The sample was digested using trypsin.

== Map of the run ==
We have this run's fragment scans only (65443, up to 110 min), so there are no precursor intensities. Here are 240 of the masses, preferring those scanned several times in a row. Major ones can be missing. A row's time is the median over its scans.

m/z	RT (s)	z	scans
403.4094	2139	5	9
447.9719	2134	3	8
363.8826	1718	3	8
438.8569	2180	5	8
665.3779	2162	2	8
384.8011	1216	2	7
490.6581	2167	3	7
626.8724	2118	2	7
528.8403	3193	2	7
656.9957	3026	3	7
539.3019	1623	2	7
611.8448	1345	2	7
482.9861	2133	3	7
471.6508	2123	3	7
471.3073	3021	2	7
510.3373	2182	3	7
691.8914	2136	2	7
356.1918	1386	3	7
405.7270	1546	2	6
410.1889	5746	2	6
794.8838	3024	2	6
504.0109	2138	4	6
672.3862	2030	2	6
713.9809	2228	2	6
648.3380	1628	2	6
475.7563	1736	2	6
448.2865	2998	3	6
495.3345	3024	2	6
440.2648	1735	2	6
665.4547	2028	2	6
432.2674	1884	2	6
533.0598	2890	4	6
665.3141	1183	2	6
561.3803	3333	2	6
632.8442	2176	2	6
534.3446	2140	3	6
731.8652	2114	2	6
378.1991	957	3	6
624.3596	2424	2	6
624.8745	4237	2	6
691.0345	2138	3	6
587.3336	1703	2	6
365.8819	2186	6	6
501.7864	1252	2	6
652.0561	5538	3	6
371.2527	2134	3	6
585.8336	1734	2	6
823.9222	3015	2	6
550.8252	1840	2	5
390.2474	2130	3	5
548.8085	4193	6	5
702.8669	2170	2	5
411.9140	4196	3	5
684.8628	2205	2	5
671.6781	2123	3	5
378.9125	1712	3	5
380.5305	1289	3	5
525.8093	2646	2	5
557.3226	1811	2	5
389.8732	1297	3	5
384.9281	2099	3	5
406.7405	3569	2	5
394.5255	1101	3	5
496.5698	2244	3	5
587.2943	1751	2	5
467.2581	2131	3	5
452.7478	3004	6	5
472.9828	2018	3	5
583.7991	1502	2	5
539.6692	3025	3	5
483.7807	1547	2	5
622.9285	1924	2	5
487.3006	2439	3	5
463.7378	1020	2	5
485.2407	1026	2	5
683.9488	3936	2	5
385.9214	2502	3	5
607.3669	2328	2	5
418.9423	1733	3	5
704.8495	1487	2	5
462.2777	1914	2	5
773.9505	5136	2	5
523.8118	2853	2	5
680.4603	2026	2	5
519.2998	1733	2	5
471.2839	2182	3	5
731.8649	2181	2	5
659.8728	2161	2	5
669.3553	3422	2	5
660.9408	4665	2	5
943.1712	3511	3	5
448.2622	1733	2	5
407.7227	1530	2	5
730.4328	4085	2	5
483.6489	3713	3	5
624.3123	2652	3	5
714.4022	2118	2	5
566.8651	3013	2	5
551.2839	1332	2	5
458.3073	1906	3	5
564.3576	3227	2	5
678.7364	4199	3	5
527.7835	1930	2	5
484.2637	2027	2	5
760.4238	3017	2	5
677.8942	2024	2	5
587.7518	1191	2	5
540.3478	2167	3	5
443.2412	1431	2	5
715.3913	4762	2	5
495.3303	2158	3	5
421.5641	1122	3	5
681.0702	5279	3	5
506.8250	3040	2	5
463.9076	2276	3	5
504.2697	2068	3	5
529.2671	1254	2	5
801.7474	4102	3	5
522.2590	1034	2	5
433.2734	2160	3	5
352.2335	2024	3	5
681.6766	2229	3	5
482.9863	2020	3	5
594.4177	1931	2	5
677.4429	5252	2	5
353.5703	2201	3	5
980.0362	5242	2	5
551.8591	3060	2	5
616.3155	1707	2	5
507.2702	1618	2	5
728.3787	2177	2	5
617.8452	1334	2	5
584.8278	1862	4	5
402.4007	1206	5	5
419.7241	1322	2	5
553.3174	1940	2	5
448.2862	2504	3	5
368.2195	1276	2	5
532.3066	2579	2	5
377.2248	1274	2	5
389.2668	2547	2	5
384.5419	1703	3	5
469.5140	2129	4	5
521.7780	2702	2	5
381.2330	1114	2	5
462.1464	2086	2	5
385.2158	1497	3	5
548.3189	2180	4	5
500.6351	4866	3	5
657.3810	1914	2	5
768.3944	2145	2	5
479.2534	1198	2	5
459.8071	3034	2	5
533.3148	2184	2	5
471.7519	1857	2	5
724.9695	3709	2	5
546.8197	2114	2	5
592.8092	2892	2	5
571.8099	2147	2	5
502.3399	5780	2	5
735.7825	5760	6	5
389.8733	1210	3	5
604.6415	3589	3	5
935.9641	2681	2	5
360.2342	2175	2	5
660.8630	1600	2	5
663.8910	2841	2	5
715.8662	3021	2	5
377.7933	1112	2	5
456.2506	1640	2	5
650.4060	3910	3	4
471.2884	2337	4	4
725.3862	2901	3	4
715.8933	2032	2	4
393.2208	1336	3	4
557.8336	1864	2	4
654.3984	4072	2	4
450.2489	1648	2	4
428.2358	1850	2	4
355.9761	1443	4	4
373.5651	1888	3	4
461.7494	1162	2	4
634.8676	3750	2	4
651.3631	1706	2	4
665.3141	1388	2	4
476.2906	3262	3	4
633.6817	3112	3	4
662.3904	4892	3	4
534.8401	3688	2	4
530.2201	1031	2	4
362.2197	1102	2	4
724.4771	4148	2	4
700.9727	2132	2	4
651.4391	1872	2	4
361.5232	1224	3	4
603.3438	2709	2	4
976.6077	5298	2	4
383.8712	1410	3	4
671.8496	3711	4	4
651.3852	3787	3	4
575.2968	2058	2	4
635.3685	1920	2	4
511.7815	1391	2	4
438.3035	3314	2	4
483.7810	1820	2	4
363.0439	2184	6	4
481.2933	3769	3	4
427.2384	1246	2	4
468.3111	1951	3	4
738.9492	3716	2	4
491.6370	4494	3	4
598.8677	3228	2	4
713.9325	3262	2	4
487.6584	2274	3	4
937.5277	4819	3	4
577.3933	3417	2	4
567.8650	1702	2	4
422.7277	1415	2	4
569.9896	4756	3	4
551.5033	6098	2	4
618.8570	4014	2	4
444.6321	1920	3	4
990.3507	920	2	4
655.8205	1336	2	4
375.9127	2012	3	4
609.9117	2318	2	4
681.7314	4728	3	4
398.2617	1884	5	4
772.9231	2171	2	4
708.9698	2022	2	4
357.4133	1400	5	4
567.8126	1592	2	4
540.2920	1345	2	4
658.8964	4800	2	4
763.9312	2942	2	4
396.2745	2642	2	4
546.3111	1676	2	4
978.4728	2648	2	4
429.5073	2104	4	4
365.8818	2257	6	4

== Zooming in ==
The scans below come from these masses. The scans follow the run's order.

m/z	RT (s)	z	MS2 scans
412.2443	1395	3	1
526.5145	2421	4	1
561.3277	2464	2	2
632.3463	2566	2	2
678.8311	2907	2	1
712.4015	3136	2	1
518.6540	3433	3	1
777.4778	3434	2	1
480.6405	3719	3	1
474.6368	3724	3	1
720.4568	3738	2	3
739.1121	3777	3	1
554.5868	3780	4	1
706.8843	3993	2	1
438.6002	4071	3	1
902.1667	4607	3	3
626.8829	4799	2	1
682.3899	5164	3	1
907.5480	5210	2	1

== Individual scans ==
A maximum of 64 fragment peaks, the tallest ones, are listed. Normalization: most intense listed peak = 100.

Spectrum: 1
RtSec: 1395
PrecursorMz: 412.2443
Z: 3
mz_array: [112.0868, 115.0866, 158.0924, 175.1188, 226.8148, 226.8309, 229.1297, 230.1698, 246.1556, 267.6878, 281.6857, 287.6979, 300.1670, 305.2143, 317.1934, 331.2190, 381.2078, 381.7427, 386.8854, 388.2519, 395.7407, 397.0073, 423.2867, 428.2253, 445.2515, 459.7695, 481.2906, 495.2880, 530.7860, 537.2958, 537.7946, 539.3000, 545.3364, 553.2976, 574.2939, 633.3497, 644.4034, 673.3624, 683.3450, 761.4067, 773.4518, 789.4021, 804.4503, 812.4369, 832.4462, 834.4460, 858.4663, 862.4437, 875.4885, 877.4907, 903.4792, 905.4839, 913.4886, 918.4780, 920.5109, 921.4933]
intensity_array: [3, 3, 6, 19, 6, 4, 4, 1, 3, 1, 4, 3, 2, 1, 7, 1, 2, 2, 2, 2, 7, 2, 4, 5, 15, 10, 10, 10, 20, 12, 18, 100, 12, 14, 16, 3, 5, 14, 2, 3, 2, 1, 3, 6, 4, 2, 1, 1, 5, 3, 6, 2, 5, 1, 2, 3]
Match: (+304.21)-TRVEQAAR - near certain
Interpreted peaks: [(175.1188, "y1"), (246.1556, "y2"), (317.1934, "y3"), (445.2515, "y4"), (574.2939, "y5"), (673.3624, "y6"), (281.6857, "b2^2"), (331.2190, "b3^2"), (395.7407, "b4^2"), (459.7695, "b5^2"), (495.2880, "b6^2"), (158.0924, "y1-NH3"), (229.1297, "y2-NH3"), (300.1670, "y3-NH3"), (428.2253, "y4-NH3"), (812.4369, "y7-NH3"), (545.3364, "b2-NH3"), (644.4034, "b3-NH3"), (773.4518, "b4-NH3"), (112.0868, "Imm-R-NH3"), (305.2143, "cleaved tag")]

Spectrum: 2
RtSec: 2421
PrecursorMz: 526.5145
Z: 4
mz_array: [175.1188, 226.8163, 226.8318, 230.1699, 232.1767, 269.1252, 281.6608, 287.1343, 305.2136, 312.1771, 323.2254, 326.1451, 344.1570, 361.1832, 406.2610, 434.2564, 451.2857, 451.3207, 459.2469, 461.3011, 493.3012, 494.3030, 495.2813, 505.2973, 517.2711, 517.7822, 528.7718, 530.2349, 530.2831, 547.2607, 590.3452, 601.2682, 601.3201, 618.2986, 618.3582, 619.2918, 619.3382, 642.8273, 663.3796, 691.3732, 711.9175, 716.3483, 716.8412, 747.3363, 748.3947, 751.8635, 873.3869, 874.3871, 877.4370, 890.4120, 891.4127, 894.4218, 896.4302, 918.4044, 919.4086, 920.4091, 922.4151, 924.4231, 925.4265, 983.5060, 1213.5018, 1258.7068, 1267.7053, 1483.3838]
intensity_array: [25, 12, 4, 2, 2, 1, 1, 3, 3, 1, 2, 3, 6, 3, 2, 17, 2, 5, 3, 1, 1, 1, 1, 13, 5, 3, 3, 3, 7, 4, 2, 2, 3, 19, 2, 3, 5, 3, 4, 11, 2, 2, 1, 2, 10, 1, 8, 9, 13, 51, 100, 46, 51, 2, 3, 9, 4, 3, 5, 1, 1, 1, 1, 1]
Match: (+304.21)-EQGVNSHVEM(+15.99)AAAFHR - near certain
Interpreted peaks: [(175.1188, "y1"), (312.1771, "y2"), (459.2469, "y3"), (530.2831, "y4"), (601.3201, "y5"), (434.2564, "b1"), (619.3382, "b3"), (528.7718, "b7^2"), (642.8273, "b9^2"), (716.3483, "b10^2"), (751.8635, "b11^2"), (896.4302, "b14^2"), (983.5060, "y9-CH4SO"), (406.2610, "a1"), (305.2136, "cleaved tag")]

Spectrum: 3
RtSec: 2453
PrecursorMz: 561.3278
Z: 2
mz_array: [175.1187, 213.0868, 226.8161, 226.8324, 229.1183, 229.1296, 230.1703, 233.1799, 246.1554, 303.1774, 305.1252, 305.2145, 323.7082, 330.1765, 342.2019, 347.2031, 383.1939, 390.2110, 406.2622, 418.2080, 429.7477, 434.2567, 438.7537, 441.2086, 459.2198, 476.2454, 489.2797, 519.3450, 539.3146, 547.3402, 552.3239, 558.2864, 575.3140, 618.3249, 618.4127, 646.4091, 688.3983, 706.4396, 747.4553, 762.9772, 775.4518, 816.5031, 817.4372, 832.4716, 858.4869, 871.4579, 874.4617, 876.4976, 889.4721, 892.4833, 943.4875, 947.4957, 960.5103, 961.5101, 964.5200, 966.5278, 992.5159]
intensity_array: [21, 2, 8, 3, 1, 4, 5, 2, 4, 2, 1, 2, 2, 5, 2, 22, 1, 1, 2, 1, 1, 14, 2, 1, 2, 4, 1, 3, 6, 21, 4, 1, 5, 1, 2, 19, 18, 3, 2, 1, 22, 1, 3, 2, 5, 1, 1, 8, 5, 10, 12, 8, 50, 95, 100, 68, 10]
Match: (+304.21)-EIVETAR - near certain
Interpreted peaks: [(175.1187, "y1"), (246.1554, "y2"), (347.2031, "y3"), (476.2454, "y4"), (575.3140, "y5"), (688.3983, "y6"), (434.2567, "b1"), (547.3402, "b2"), (646.4091, "b3"), (775.4518, "b4"), (876.4976, "b5"), (229.1296, "y2-NH3"), (330.1765, "y3-NH3"), (459.2198, "y4-NH3"), (558.2864, "y5-NH3"), (858.4869, "b5-H2O"), (406.2622, "a1"), (519.3450, "a2"), (618.4127, "a3"), (747.4553, "a4"), (552.3239, "parent-H2O^2"), (342.2019, "IVE internal"), (305.2145, "cleaved tag")]

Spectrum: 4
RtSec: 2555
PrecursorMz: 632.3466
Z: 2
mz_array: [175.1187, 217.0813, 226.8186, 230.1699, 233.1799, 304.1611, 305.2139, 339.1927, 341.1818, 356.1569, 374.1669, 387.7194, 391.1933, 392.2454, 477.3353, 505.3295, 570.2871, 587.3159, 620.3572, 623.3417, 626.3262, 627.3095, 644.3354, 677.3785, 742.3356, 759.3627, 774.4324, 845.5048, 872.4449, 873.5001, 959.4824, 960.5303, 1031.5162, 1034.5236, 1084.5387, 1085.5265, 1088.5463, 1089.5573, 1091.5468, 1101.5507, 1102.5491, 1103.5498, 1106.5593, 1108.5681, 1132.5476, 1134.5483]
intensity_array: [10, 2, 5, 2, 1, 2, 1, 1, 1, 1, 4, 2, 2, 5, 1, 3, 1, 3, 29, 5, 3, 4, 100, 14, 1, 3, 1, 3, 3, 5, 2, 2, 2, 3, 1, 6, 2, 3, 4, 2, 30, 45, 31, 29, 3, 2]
Match: (+304.21)-SLDGPVSER - near certain
Interpreted peaks: [(175.1187, "y1"), (304.1611, "y2"), (391.1933, "y3"), (587.3159, "y5"), (644.3354, "y6"), (759.3627, "y7"), (872.4449, "y8"), (392.2454, "b1"), (505.3295, "b2"), (620.3572, "b3"), (677.3785, "b4"), (774.4324, "b5"), (873.5001, "b6"), (960.5303, "b7"), (374.1669, "y3-NH3"), (570.2871, "y5-NH3"), (626.3262, "y6-H2O"), (627.3095, "y6-NH3"), (742.3356, "y7-NH3"), (477.3353, "a2"), (845.5048, "a6"), (623.3417, "parent-H2O^2"), (217.0813, "SE internal"), (341.1818, "GPVS internal"), (305.2139, "cleaved tag")]

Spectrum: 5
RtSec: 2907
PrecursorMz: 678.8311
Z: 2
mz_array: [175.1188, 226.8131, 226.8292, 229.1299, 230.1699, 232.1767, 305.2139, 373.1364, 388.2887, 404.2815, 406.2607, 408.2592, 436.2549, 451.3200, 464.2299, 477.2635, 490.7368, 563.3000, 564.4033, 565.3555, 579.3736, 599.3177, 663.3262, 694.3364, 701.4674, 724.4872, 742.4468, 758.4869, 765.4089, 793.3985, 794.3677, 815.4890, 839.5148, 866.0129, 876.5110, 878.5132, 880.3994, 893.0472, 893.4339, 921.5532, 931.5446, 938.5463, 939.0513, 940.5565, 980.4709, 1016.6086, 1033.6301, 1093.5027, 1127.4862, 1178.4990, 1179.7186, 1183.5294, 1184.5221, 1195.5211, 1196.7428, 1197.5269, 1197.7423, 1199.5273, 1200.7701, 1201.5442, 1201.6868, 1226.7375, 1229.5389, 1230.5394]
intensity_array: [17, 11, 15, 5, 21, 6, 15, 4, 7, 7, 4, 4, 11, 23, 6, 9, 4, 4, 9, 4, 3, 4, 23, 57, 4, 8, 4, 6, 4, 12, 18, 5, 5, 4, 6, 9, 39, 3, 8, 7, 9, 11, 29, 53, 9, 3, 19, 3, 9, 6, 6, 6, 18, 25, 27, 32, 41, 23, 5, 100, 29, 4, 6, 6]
Match: (+304.21)-GDADMVSMAR - near certain
Interpreted peaks: [(175.1188, "y1"), (464.2299, "y4"), (563.3000, "y5"), (694.3364, "y6"), (880.3994, "y8"), (477.2635, "b2"), (663.3262, "b4"), (794.3677, "b5"), (893.4339, "b6"), (980.4709, "b7"), (229.1299, "y2-NH3"), (1093.5027, "b8-H2O"), (305.2139, "cleaved tag")]

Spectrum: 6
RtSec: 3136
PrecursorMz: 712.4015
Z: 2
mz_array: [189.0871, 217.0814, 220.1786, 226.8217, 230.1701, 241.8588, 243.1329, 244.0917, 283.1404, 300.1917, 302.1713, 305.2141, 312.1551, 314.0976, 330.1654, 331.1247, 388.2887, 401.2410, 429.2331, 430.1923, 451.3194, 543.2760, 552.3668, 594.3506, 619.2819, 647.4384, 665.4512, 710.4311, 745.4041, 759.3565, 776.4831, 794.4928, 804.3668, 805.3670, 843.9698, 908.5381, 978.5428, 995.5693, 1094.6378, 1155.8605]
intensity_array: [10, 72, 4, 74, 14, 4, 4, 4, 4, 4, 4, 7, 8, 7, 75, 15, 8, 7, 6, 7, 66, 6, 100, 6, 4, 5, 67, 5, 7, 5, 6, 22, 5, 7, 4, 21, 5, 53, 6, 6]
Match: SELVSNELTK(+304.21) - near certain
Interpreted peaks: [(451.3194, "y1"), (552.3668, "y2"), (665.4512, "y3"), (794.4928, "y4"), (908.5381, "y5"), (995.5693, "y6"), (1094.6378, "y7"), (217.0814, "b2"), (330.1654, "b3"), (429.2331, "b4"), (759.3565, "b7"), (647.4384, "y3-H2O"), (776.4831, "y4-H2O"), (978.5428, "y6-NH3"), (312.1551, "b3-H2O"), (189.0871, "a2"), (302.1713, "a3"), (401.2410, "a4"), (243.1329, "EL internal"), (244.0917, "NE internal"), (300.1917, "LVS internal"), (331.1247, "SNE internal"), (430.1923, "VSNE internal"), (305.2141, "cleaved tag")]

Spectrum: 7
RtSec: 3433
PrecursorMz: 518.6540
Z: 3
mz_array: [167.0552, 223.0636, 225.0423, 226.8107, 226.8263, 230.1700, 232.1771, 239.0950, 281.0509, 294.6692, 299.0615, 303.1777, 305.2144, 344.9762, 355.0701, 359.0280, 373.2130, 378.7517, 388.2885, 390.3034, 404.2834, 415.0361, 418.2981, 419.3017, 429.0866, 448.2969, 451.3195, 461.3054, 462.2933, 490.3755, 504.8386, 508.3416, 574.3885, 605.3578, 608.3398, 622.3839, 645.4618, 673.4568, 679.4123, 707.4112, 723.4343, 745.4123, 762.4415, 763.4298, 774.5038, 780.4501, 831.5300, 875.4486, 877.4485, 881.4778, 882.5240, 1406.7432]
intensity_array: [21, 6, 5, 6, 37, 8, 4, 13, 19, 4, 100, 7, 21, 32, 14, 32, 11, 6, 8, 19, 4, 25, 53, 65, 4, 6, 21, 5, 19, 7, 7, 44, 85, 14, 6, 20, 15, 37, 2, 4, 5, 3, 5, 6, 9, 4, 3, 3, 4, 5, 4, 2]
Match: (+304.21)-LVGVTGTNGK(+304.21) - near certain
Interpreted peaks: [(451.3195, "y1"), (508.3416, "y2"), (622.3839, "y3"), (723.4343, "y4"), (780.4501, "y5"), (418.2981, "b1"), (574.3885, "b3"), (673.4568, "b4"), (774.5038, "b5"), (831.5300, "b6"), (605.3578, "y3-NH3"), (762.4415, "y5-H2O"), (763.4298, "y5-NH3"), (390.3034, "a1"), (645.4618, "a4"), (305.2144, "cleaved tag")]

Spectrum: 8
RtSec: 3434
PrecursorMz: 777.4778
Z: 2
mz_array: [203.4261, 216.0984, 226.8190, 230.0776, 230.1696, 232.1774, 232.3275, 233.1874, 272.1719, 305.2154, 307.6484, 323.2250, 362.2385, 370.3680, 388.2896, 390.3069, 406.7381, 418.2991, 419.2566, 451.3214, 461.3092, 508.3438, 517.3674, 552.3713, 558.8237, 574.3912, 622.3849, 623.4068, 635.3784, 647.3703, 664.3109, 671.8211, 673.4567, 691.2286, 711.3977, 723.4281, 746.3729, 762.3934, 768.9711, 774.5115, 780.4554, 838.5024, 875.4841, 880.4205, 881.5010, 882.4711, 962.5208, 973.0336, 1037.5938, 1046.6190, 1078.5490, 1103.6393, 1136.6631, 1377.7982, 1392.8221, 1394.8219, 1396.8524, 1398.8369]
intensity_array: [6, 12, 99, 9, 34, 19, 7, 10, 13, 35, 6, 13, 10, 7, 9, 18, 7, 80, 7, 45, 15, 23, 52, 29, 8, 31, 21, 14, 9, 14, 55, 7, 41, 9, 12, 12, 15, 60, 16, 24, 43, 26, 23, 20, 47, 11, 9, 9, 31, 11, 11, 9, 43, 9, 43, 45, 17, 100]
The same neutral mass as scan 7, at another charge and at about the same time. The peaks in common include that scan's b3, b4, b5, y1, y2, y3, y4 and y5.
Match: (+304.21)-LVGVTGTNGK(+304.21) - near certain
Interpreted peaks: [(451.3214, "y1"), (508.3438, "y2"), (622.3849, "y3"), (723.4281, "y4"), (780.4554, "y5"), (881.5010, "y6"), (1037.5938, "y8"), (1136.6631, "y9"), (418.2991, "b1"), (517.3674, "b2"), (574.3912, "b3"), (673.4567, "b4"), (774.5115, "b5"), (1046.6190, "b8"), (1103.6393, "b9"), (390.3069, "a1"), (768.9711, "parent-NH3^2"), (305.2154, "cleaved tag")]

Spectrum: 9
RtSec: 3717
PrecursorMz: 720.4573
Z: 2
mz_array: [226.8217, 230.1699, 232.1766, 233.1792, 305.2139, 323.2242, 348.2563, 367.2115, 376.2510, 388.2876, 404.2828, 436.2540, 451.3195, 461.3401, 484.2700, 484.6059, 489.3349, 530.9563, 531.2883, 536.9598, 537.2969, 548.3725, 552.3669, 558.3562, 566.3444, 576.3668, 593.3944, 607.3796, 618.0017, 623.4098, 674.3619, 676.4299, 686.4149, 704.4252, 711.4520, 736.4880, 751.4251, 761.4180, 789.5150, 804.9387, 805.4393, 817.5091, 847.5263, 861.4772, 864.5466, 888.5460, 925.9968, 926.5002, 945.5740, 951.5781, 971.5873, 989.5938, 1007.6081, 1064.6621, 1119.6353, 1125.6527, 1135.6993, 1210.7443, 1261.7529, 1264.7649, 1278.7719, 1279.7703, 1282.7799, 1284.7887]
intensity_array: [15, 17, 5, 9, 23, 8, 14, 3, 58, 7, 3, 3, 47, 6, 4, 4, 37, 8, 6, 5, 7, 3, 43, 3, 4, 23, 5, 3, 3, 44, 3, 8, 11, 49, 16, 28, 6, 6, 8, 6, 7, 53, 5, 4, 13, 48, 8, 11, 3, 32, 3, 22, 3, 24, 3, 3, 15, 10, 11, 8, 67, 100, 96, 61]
Match: (+304.21)-ALSQLATK(+304.21) - near certain
Interpreted peaks: [(451.3195, "y1"), (552.3669, "y2"), (623.4098, "y3"), (736.4880, "y4"), (864.5466, "y5"), (951.5781, "y6"), (1064.6621, "y7"), (376.2510, "b1"), (489.3349, "b2"), (576.3668, "b3"), (704.4252, "b4"), (817.5091, "b5"), (888.5460, "b6"), (989.5938, "b7"), (847.5263, "y5-NH3"), (558.3562, "b3-H2O"), (686.4149, "b4-H2O"), (971.5873, "b7-H2O"), (348.2563, "a1"), (461.3401, "a2"), (548.3725, "a3"), (676.4299, "a4"), (789.5150, "a5"), (711.4520, "parent-H2O^2"), (305.2139, "cleaved tag")]

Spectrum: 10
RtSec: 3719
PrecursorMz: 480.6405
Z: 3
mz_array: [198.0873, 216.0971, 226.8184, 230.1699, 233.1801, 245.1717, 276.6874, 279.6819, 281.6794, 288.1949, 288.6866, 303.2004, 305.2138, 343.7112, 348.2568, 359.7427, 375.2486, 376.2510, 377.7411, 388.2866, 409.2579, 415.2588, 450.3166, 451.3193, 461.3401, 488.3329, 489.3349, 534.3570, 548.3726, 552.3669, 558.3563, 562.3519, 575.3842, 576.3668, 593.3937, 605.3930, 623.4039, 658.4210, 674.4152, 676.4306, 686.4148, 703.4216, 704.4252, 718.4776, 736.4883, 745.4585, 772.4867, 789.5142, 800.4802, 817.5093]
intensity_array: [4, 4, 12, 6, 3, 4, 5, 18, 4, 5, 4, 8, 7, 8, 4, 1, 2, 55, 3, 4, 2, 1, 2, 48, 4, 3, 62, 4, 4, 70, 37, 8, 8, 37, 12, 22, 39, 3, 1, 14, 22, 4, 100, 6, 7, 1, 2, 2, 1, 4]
The same neutral mass as scan 9, in a different charge state and at about the same time. Shared peaks include that scan's b2, b3, b4, b5, y1, y2, y3 and y4.
Match: (+304.21)-ALSQLATK(+304.21) - near certain
Interpreted peaks: [(451.3193, "y1"), (552.3669, "y2"), (276.6874, "y2^2"), (623.4039, "y3"), (736.4883, "y4"), (376.2510, "b1"), (489.3349, "b2"), (576.3668, "b3"), (704.4252, "b4"), (817.5093, "b5"), (534.3570, "y2-H2O"), (605.3930, "y3-H2O"), (303.2004, "y3-H2O^2"), (718.4776, "y4-H2O"), (359.7427, "y4-H2O^2"), (558.3563, "b3-H2O"), (686.4148, "b4-H2O"), (800.4802, "b5-NH3"), (348.2568, "a1"), (461.3401, "a2"), (548.3726, "a3"), (676.4306, "a4"), (789.5142, "a5"), (198.0873, "SQ-H2O internal"), (216.0971, "SQ internal"), (305.2138, "cleaved tag")]

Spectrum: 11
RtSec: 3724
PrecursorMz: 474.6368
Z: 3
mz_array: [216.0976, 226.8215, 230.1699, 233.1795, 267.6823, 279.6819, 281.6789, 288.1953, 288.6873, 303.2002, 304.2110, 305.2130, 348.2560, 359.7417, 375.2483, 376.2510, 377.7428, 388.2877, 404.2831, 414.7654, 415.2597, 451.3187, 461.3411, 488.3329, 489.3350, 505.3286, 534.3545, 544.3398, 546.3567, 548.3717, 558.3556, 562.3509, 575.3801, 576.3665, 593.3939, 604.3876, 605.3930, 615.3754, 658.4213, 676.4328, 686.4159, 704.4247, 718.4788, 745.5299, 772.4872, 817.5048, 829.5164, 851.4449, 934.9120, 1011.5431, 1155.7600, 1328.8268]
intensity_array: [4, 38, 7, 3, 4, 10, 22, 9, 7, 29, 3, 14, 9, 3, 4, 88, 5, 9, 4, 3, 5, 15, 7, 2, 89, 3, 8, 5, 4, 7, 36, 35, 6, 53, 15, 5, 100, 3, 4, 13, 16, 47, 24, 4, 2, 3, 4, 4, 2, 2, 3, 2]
Compared with scan 10, this peptide measures about 18.01 Da lighter. Shared peaks include scan 10's b1, b2, b3, b4, b5 and y1. Shifted by that mass, divided by the ion's charge: scan 10's y2 to 534.3545, y2^2 to 267.6823, y3 to 605.3930, y4 to 718.4788.
Match: (+304.21)-ALSQLAT(-18.01)K(+304.21) - very likely
Interpreted peaks: [(451.3187, "y1"), (534.3545, "y2"), (267.6823, "y2^2"), (605.3930, "y3"), (303.2002, "y3^2"), (718.4788, "y4"), (359.7417, "y4^2"), (376.2510, "b1"), (489.3350, "b2"), (576.3665, "b3"), (704.4247, "b4"), (817.5048, "b5"), (829.5164, "y5-NH3"), (414.7654, "y5-H2O^2"), (415.2597, "y5-NH3^2"), (558.3556, "b3-H2O"), (686.4159, "b4-H2O"), (348.2560, "a1"), (461.3411, "a2"), (548.3717, "a3"), (676.4328, "a4"), (216.0976, "SQ internal"), (305.2130, "cleaved tag")]

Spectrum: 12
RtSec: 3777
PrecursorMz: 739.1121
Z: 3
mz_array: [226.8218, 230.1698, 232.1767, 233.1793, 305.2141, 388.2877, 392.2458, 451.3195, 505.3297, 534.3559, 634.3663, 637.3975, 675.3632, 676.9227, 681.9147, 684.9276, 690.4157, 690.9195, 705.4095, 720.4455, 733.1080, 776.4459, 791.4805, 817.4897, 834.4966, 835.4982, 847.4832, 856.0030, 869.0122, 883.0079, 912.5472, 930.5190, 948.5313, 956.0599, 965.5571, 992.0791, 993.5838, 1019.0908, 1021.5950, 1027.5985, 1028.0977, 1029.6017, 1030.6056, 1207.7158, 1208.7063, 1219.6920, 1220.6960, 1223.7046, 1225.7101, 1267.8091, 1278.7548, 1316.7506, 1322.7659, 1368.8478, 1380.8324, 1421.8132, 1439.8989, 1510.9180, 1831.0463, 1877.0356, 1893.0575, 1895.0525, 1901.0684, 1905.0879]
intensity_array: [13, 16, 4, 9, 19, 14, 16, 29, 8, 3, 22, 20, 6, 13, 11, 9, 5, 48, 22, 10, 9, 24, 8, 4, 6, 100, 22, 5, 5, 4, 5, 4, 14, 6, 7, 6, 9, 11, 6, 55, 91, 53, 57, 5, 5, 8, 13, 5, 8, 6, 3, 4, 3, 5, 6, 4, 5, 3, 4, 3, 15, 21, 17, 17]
Match: (+304.21)-SLEAAATK(+304.21)PTWK(+304.21) - near certain
Interpreted peaks: [(451.3195, "y1"), (637.3975, "y2"), (835.4982, "y4"), (1267.8091, "y5"), (1368.8478, "y6"), (684.9276, "y6^2"), (720.4455, "y7^2"), (1510.9180, "y8"), (791.4805, "y9^2"), (856.0030, "y10^2"), (912.5472, "y11^2"), (392.2458, "b1"), (505.3297, "b2"), (634.3663, "b3"), (705.4095, "b4"), (776.4459, "b5"), (847.4832, "b6"), (948.5313, "b7"), (1380.8324, "b8"), (690.9195, "b8^2"), (883.0079, "b11^2"), (817.4897, "y4-H2O"), (930.5190, "b7-H2O"), (681.9147, "b8-H2O^2"), (733.1080, "parent-H2O^3"), (534.3559, "TK(+304.21) internal"), (305.2141, "cleaved tag")]

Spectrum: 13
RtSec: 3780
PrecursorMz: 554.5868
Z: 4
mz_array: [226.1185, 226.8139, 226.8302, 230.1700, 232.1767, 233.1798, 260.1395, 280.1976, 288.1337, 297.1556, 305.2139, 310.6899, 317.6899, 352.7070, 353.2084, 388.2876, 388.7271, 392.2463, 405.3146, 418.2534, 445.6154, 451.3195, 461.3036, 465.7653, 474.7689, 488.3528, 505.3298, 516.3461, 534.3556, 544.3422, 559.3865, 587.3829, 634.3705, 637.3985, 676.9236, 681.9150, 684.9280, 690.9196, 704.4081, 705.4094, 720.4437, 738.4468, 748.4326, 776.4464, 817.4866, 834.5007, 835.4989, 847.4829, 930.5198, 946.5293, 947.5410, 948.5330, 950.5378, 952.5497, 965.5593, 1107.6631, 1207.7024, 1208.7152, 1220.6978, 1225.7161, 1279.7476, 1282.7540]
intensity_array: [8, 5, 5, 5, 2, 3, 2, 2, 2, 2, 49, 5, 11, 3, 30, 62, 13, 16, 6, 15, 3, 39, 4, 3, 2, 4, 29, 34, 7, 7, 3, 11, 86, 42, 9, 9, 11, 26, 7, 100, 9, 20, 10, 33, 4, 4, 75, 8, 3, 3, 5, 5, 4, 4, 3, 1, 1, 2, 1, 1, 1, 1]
Same neutral mass as scan 12, in a different charge state and at about the same time. The peaks in common include that scan's b6, b7, b8^2, y1, y2, y4, y6^2 and y7^2.
Match: (+304.21)-SLEAAATK(+304.21)PTWK(+304.21) - near certain
Interpreted peaks: [(451.3195, "y1"), (637.3985, "y2"), (738.4468, "y3"), (835.4989, "y4"), (418.2534, "y4^2"), (684.9280, "y6^2"), (720.4437, "y7^2"), (392.2463, "b1"), (505.3298, "b2"), (634.3705, "b3"), (705.4094, "b4"), (776.4464, "b5"), (847.4829, "b6"), (948.5330, "b7"), (690.9196, "b8^2"), (310.6899, "y2-NH3^2"), (817.4866, "y4-H2O"), (930.5198, "b7-H2O"), (681.9150, "b8-H2O^2"), (260.1395, "TW-CO internal"), (288.1337, "TW internal"), (516.3461, "TK(+304.21)-H2O internal"), (534.3556, "TK(+304.21) internal"), (305.2139, "cleaved tag")]

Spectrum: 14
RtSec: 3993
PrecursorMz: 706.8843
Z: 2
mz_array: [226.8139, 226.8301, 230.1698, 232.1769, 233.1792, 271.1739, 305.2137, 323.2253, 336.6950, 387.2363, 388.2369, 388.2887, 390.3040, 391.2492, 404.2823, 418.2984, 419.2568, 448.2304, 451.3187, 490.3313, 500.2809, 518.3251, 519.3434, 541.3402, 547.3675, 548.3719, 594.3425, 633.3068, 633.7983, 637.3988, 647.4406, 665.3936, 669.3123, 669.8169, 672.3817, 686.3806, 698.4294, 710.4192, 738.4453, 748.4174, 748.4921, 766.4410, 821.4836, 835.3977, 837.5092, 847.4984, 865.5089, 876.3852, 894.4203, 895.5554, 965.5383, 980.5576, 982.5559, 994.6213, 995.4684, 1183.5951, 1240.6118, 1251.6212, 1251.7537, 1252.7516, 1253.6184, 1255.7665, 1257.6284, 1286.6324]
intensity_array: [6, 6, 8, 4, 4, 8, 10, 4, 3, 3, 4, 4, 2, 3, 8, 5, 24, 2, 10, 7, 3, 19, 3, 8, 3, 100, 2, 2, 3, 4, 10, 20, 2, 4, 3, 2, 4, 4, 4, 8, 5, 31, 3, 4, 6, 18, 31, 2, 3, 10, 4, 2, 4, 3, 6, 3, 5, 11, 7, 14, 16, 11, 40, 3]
Match: (+304.21)-LTFNGQWSR - very likely
Interpreted peaks: [(448.2304, "y3"), (633.3068, "y5"), (894.4203, "y7"), (995.4684, "y8"), (418.2984, "b1"), (519.3434, "b2"), (965.5383, "b6"), (390.3040, "a1"), (305.2137, "cleaved tag")]
Likely also present: (+304.21)-NVFTVPK(+304.21) (2+, m/z 706.94): y1 451.3187, b2 518.3251, y2 548.3719, y3 647.4406, b3 665.3936, y4 748.4921, b4 766.4410, b5 865.5089, y5 895.5554, y6 994.6213

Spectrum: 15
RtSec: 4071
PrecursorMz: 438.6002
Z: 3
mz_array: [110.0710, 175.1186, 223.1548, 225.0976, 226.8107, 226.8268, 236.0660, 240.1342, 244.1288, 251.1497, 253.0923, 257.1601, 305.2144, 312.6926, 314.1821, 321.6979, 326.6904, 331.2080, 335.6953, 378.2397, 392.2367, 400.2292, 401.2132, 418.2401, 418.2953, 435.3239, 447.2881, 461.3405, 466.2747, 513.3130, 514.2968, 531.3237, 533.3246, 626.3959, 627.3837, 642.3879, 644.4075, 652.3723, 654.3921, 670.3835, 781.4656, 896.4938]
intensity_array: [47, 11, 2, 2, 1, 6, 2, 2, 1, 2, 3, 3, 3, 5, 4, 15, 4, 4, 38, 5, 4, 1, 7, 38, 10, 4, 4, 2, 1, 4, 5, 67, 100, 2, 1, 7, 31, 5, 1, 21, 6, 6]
Match: (+304.21)-LDHLLSGVR - near certain
Interpreted peaks: [(175.1186, "y1"), (331.2080, "y3"), (418.2401, "y4"), (531.3237, "y5"), (644.4075, "y6"), (781.4656, "y7"), (896.4938, "y8"), (418.2953, "b1"), (533.3246, "b2"), (670.3835, "b3"), (335.6953, "b3^2"), (392.2367, "b4^2"), (257.1601, "y2-NH3"), (314.1821, "y3-NH3"), (400.2292, "y4-H2O"), (401.2132, "y4-NH3"), (513.3130, "y5-H2O"), (514.2968, "y5-NH3"), (626.3959, "y6-H2O"), (627.3837, "y6-NH3"), (652.3723, "b3-H2O"), (326.6904, "b3-H2O^2"), (642.3879, "a3"), (223.1548, "HL-CO internal"), (225.0976, "DH-CO internal"), (244.1288, "SGV internal"), (251.1497, "HL internal"), (253.0923, "DH internal"), (110.0710, "Imm-H"), (305.2144, "cleaved tag")]

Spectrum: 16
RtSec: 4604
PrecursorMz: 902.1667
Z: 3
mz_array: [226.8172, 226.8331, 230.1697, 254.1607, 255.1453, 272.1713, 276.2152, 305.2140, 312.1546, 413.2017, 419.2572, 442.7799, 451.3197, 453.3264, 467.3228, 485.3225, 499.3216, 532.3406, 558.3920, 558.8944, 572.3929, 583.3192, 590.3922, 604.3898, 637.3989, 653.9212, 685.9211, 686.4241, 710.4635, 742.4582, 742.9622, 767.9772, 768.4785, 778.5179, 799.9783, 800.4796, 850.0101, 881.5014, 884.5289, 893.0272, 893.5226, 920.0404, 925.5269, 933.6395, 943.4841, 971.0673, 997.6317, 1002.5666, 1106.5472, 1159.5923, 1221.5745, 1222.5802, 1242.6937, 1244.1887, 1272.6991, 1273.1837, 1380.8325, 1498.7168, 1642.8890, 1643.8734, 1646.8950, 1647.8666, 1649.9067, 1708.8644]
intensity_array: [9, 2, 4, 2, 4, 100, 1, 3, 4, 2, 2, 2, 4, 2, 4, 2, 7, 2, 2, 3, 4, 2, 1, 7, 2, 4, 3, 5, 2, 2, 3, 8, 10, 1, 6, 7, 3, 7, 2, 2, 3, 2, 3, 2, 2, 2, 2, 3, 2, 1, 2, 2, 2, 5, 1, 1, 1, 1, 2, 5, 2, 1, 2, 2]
Match: (+304.21)-M(+15.99)K(+304.21)LPIYLDYSATTPVDPR - near certain
Interpreted peaks: [(272.1713, "y2"), (583.3192, "y5"), (943.4841, "y9"), (1106.5472, "y10"), (1221.5745, "y11"), (442.7799, "b2^2"), (997.6317, "b3"), (499.3216, "b3^2"), (604.3898, "b5^2"), (685.9211, "b6^2"), (742.4582, "b7^2"), (799.9783, "b8^2"), (881.5014, "b9^2"), (254.1607, "y2-H2O"), (255.1453, "y2-NH3"), (933.6395, "b3-CH4SO"), (312.1546, "PVD internal"), (413.2017, "TPVD internal"), (305.2140, "cleaved tag"), (742.9622, "b7^2 iso1"), (800.4796, "b8^2 iso1"), (1222.5802, "y11 iso1")]

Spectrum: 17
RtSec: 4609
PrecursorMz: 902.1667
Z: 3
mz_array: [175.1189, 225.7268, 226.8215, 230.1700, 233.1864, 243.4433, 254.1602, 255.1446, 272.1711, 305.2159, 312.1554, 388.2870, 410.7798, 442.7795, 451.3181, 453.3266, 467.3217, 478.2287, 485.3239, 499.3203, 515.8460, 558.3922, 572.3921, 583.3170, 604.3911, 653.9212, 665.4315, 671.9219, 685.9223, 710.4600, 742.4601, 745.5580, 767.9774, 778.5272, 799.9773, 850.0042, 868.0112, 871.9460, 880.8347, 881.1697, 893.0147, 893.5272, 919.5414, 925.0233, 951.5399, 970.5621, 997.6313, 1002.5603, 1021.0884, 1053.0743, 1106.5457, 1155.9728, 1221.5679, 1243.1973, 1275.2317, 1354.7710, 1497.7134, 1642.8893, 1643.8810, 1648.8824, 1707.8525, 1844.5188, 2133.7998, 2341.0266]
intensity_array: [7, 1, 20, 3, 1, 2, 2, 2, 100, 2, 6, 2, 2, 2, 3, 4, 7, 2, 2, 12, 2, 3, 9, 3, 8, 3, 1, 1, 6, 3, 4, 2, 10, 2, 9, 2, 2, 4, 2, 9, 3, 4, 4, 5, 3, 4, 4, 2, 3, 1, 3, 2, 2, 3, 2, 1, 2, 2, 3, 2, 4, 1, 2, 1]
Same precursor as scan 16 and at about the same time. Recurring here: that scan's b5^2, b6^2, b7^2, b8^2, y2, y5, y10 and y11.
Match: (+304.21)-M(+15.99)K(+304.21)LPIYLDYSATTPVDPR - near certain
Interpreted peaks: [(175.1189, "y1"), (272.1711, "y2"), (583.3170, "y5"), (1106.5457, "y10"), (1221.5679, "y11"), (1497.7134, "y13"), (1707.8525, "y15"), (442.7795, "b2^2"), (997.6313, "b3"), (499.3203, "b3^2"), (604.3911, "b5^2"), (685.9223, "b6^2"), (742.4601, "b7^2"), (799.9773, "b8^2"), (925.0233, "b10^2"), (254.1602, "y2-H2O"), (255.1446, "y2-NH3"), (951.5399, "b11-H2O^2"), (1002.5603, "b12-NH3^2"), (1053.0743, "b13-NH3^2"), (880.8347, "parent-CH4SO^3"), (312.1554, "PVD internal"), (305.2159, "cleaved tag")]

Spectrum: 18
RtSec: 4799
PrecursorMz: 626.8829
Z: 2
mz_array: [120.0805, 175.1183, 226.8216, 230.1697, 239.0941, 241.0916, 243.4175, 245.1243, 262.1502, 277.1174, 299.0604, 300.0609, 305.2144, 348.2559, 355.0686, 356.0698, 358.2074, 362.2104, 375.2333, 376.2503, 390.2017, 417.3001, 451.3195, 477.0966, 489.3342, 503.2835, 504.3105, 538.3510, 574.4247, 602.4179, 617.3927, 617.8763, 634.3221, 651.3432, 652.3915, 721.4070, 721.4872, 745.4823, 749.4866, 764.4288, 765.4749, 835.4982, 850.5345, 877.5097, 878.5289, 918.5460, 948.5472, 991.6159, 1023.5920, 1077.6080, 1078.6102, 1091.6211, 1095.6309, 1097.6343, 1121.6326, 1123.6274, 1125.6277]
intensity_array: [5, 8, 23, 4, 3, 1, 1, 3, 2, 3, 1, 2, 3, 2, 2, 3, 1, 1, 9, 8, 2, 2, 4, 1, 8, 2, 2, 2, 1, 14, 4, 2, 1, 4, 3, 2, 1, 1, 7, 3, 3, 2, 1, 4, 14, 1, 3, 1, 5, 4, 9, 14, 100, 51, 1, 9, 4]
Match: (+304.21)-ALIFEISR - near certain
Interpreted peaks: [(175.1183, "y1"), (262.1502, "y2"), (375.2333, "y3"), (651.3432, "y5"), (764.4288, "y6"), (877.5097, "y7"), (376.2503, "b1"), (489.3342, "b2"), (602.4179, "b3"), (749.4866, "b4"), (878.5289, "b5"), (991.6159, "b6"), (245.1243, "y2-NH3"), (358.2074, "y3-NH3"), (634.3221, "y5-NH3"), (348.2559, "a1"), (574.4247, "a3"), (721.4872, "a4"), (850.5345, "a5"), (617.8763, "parent-H2O^2"), (390.2017, "IFE internal"), (503.2835, "LIFE internal"), (120.0805, "Imm-F"), (305.2144, "cleaved tag")]

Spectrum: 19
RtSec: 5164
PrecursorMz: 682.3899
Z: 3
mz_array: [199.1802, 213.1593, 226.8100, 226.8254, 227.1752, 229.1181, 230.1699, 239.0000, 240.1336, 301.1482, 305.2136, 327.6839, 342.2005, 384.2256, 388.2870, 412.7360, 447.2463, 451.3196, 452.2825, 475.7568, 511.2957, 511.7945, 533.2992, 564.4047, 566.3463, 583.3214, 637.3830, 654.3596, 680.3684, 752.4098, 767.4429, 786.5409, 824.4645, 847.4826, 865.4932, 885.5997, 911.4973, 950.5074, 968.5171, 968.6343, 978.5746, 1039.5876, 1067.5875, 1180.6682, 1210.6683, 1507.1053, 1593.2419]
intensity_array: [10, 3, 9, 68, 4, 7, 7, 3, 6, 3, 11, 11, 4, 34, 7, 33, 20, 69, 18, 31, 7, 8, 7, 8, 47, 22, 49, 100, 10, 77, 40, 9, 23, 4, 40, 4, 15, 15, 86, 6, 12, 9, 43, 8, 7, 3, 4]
Match: (+304.21)-FMALGSGVIIDADK(+304.21) - near certain
Interpreted peaks: [(451.3196, "y1"), (566.3463, "y2"), (637.3830, "y3"), (752.4098, "y4"), (865.4932, "y5"), (978.5746, "y6"), (452.2825, "b1"), (583.3214, "b2"), (654.3596, "b3"), (767.4429, "b4"), (824.4645, "b5"), (911.4973, "b6"), (968.5171, "b7"), (1067.5875, "b8"), (1180.6682, "b9"), (847.4826, "y5-H2O"), (950.5074, "b7-H2O"), (1039.5876, "a8"), (199.1802, "II-CO internal"), (213.1593, "VI internal"), (227.1752, "II internal"), (229.1181, "ID internal"), (301.1482, "GSGV internal"), (342.2005, "IID internal"), (305.2136, "cleaved tag")]

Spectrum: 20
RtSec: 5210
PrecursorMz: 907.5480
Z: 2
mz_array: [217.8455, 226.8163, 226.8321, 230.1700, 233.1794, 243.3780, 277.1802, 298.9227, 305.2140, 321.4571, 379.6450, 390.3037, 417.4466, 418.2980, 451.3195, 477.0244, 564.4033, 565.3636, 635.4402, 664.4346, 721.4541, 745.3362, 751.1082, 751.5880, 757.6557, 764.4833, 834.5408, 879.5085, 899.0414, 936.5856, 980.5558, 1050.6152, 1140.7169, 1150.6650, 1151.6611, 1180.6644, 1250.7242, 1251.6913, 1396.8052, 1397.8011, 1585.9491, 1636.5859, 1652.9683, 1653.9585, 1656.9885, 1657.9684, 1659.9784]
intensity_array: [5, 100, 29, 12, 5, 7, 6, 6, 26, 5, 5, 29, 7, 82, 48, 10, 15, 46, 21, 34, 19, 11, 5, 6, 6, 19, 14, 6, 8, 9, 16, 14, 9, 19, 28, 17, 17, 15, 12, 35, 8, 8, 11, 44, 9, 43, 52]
Match: (+304.21)-IFVGLTDEALK(+304.21) - near certain
Interpreted peaks: [(451.3195, "y1"), (564.4033, "y2"), (635.4402, "y3"), (764.4833, "y4"), (879.5085, "y5"), (980.5558, "y6"), (1150.6650, "y8"), (1396.8052, "y10"), (418.2980, "b1"), (565.3636, "b2"), (664.4346, "b3"), (721.4541, "b4"), (834.5408, "b5"), (1050.6152, "b7"), (390.3037, "a1"), (899.0414, "parent-NH3^2"), (305.2140, "cleaved tag")]

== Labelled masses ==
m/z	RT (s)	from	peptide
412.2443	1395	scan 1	(+304.21)-TRVEQAAR
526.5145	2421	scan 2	(+304.21)-EQGVNSHVEM(+15.99)AAAFHR
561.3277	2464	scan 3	(+304.21)-EIVETAR
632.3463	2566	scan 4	(+304.21)-SLDGPVSER
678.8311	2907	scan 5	(+304.21)-GDADMVSMAR
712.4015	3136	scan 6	SELVSNELTK(+304.21)
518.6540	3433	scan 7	(+304.21)-LVGVTGTNGK(+304.21)
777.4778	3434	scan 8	(+304.21)-LVGVTGTNGK(+304.21)
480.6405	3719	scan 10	(+304.21)-ALSQLATK(+304.21)
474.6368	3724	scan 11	(+304.21)-ALSQLAT(-18.01)K(+304.21)
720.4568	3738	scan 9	(+304.21)-ALSQLATK(+304.21)
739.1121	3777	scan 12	(+304.21)-SLEAAATK(+304.21)PTWK(+304.21)
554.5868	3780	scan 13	(+304.21)-SLEAAATK(+304.21)PTWK(+304.21)
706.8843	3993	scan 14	(+304.21)-LTFNGQWSR
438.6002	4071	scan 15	(+304.21)-LDHLLSGVR
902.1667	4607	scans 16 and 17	(+304.21)-M(+15.99)K(+304.21)LPIYLDYSATTPVDPR
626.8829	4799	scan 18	(+304.21)-ALIFEISR
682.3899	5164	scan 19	(+304.21)-FMALGSGVIIDADK(+304.21)
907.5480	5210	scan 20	(+304.21)-IFVGLTDEALK(+304.21)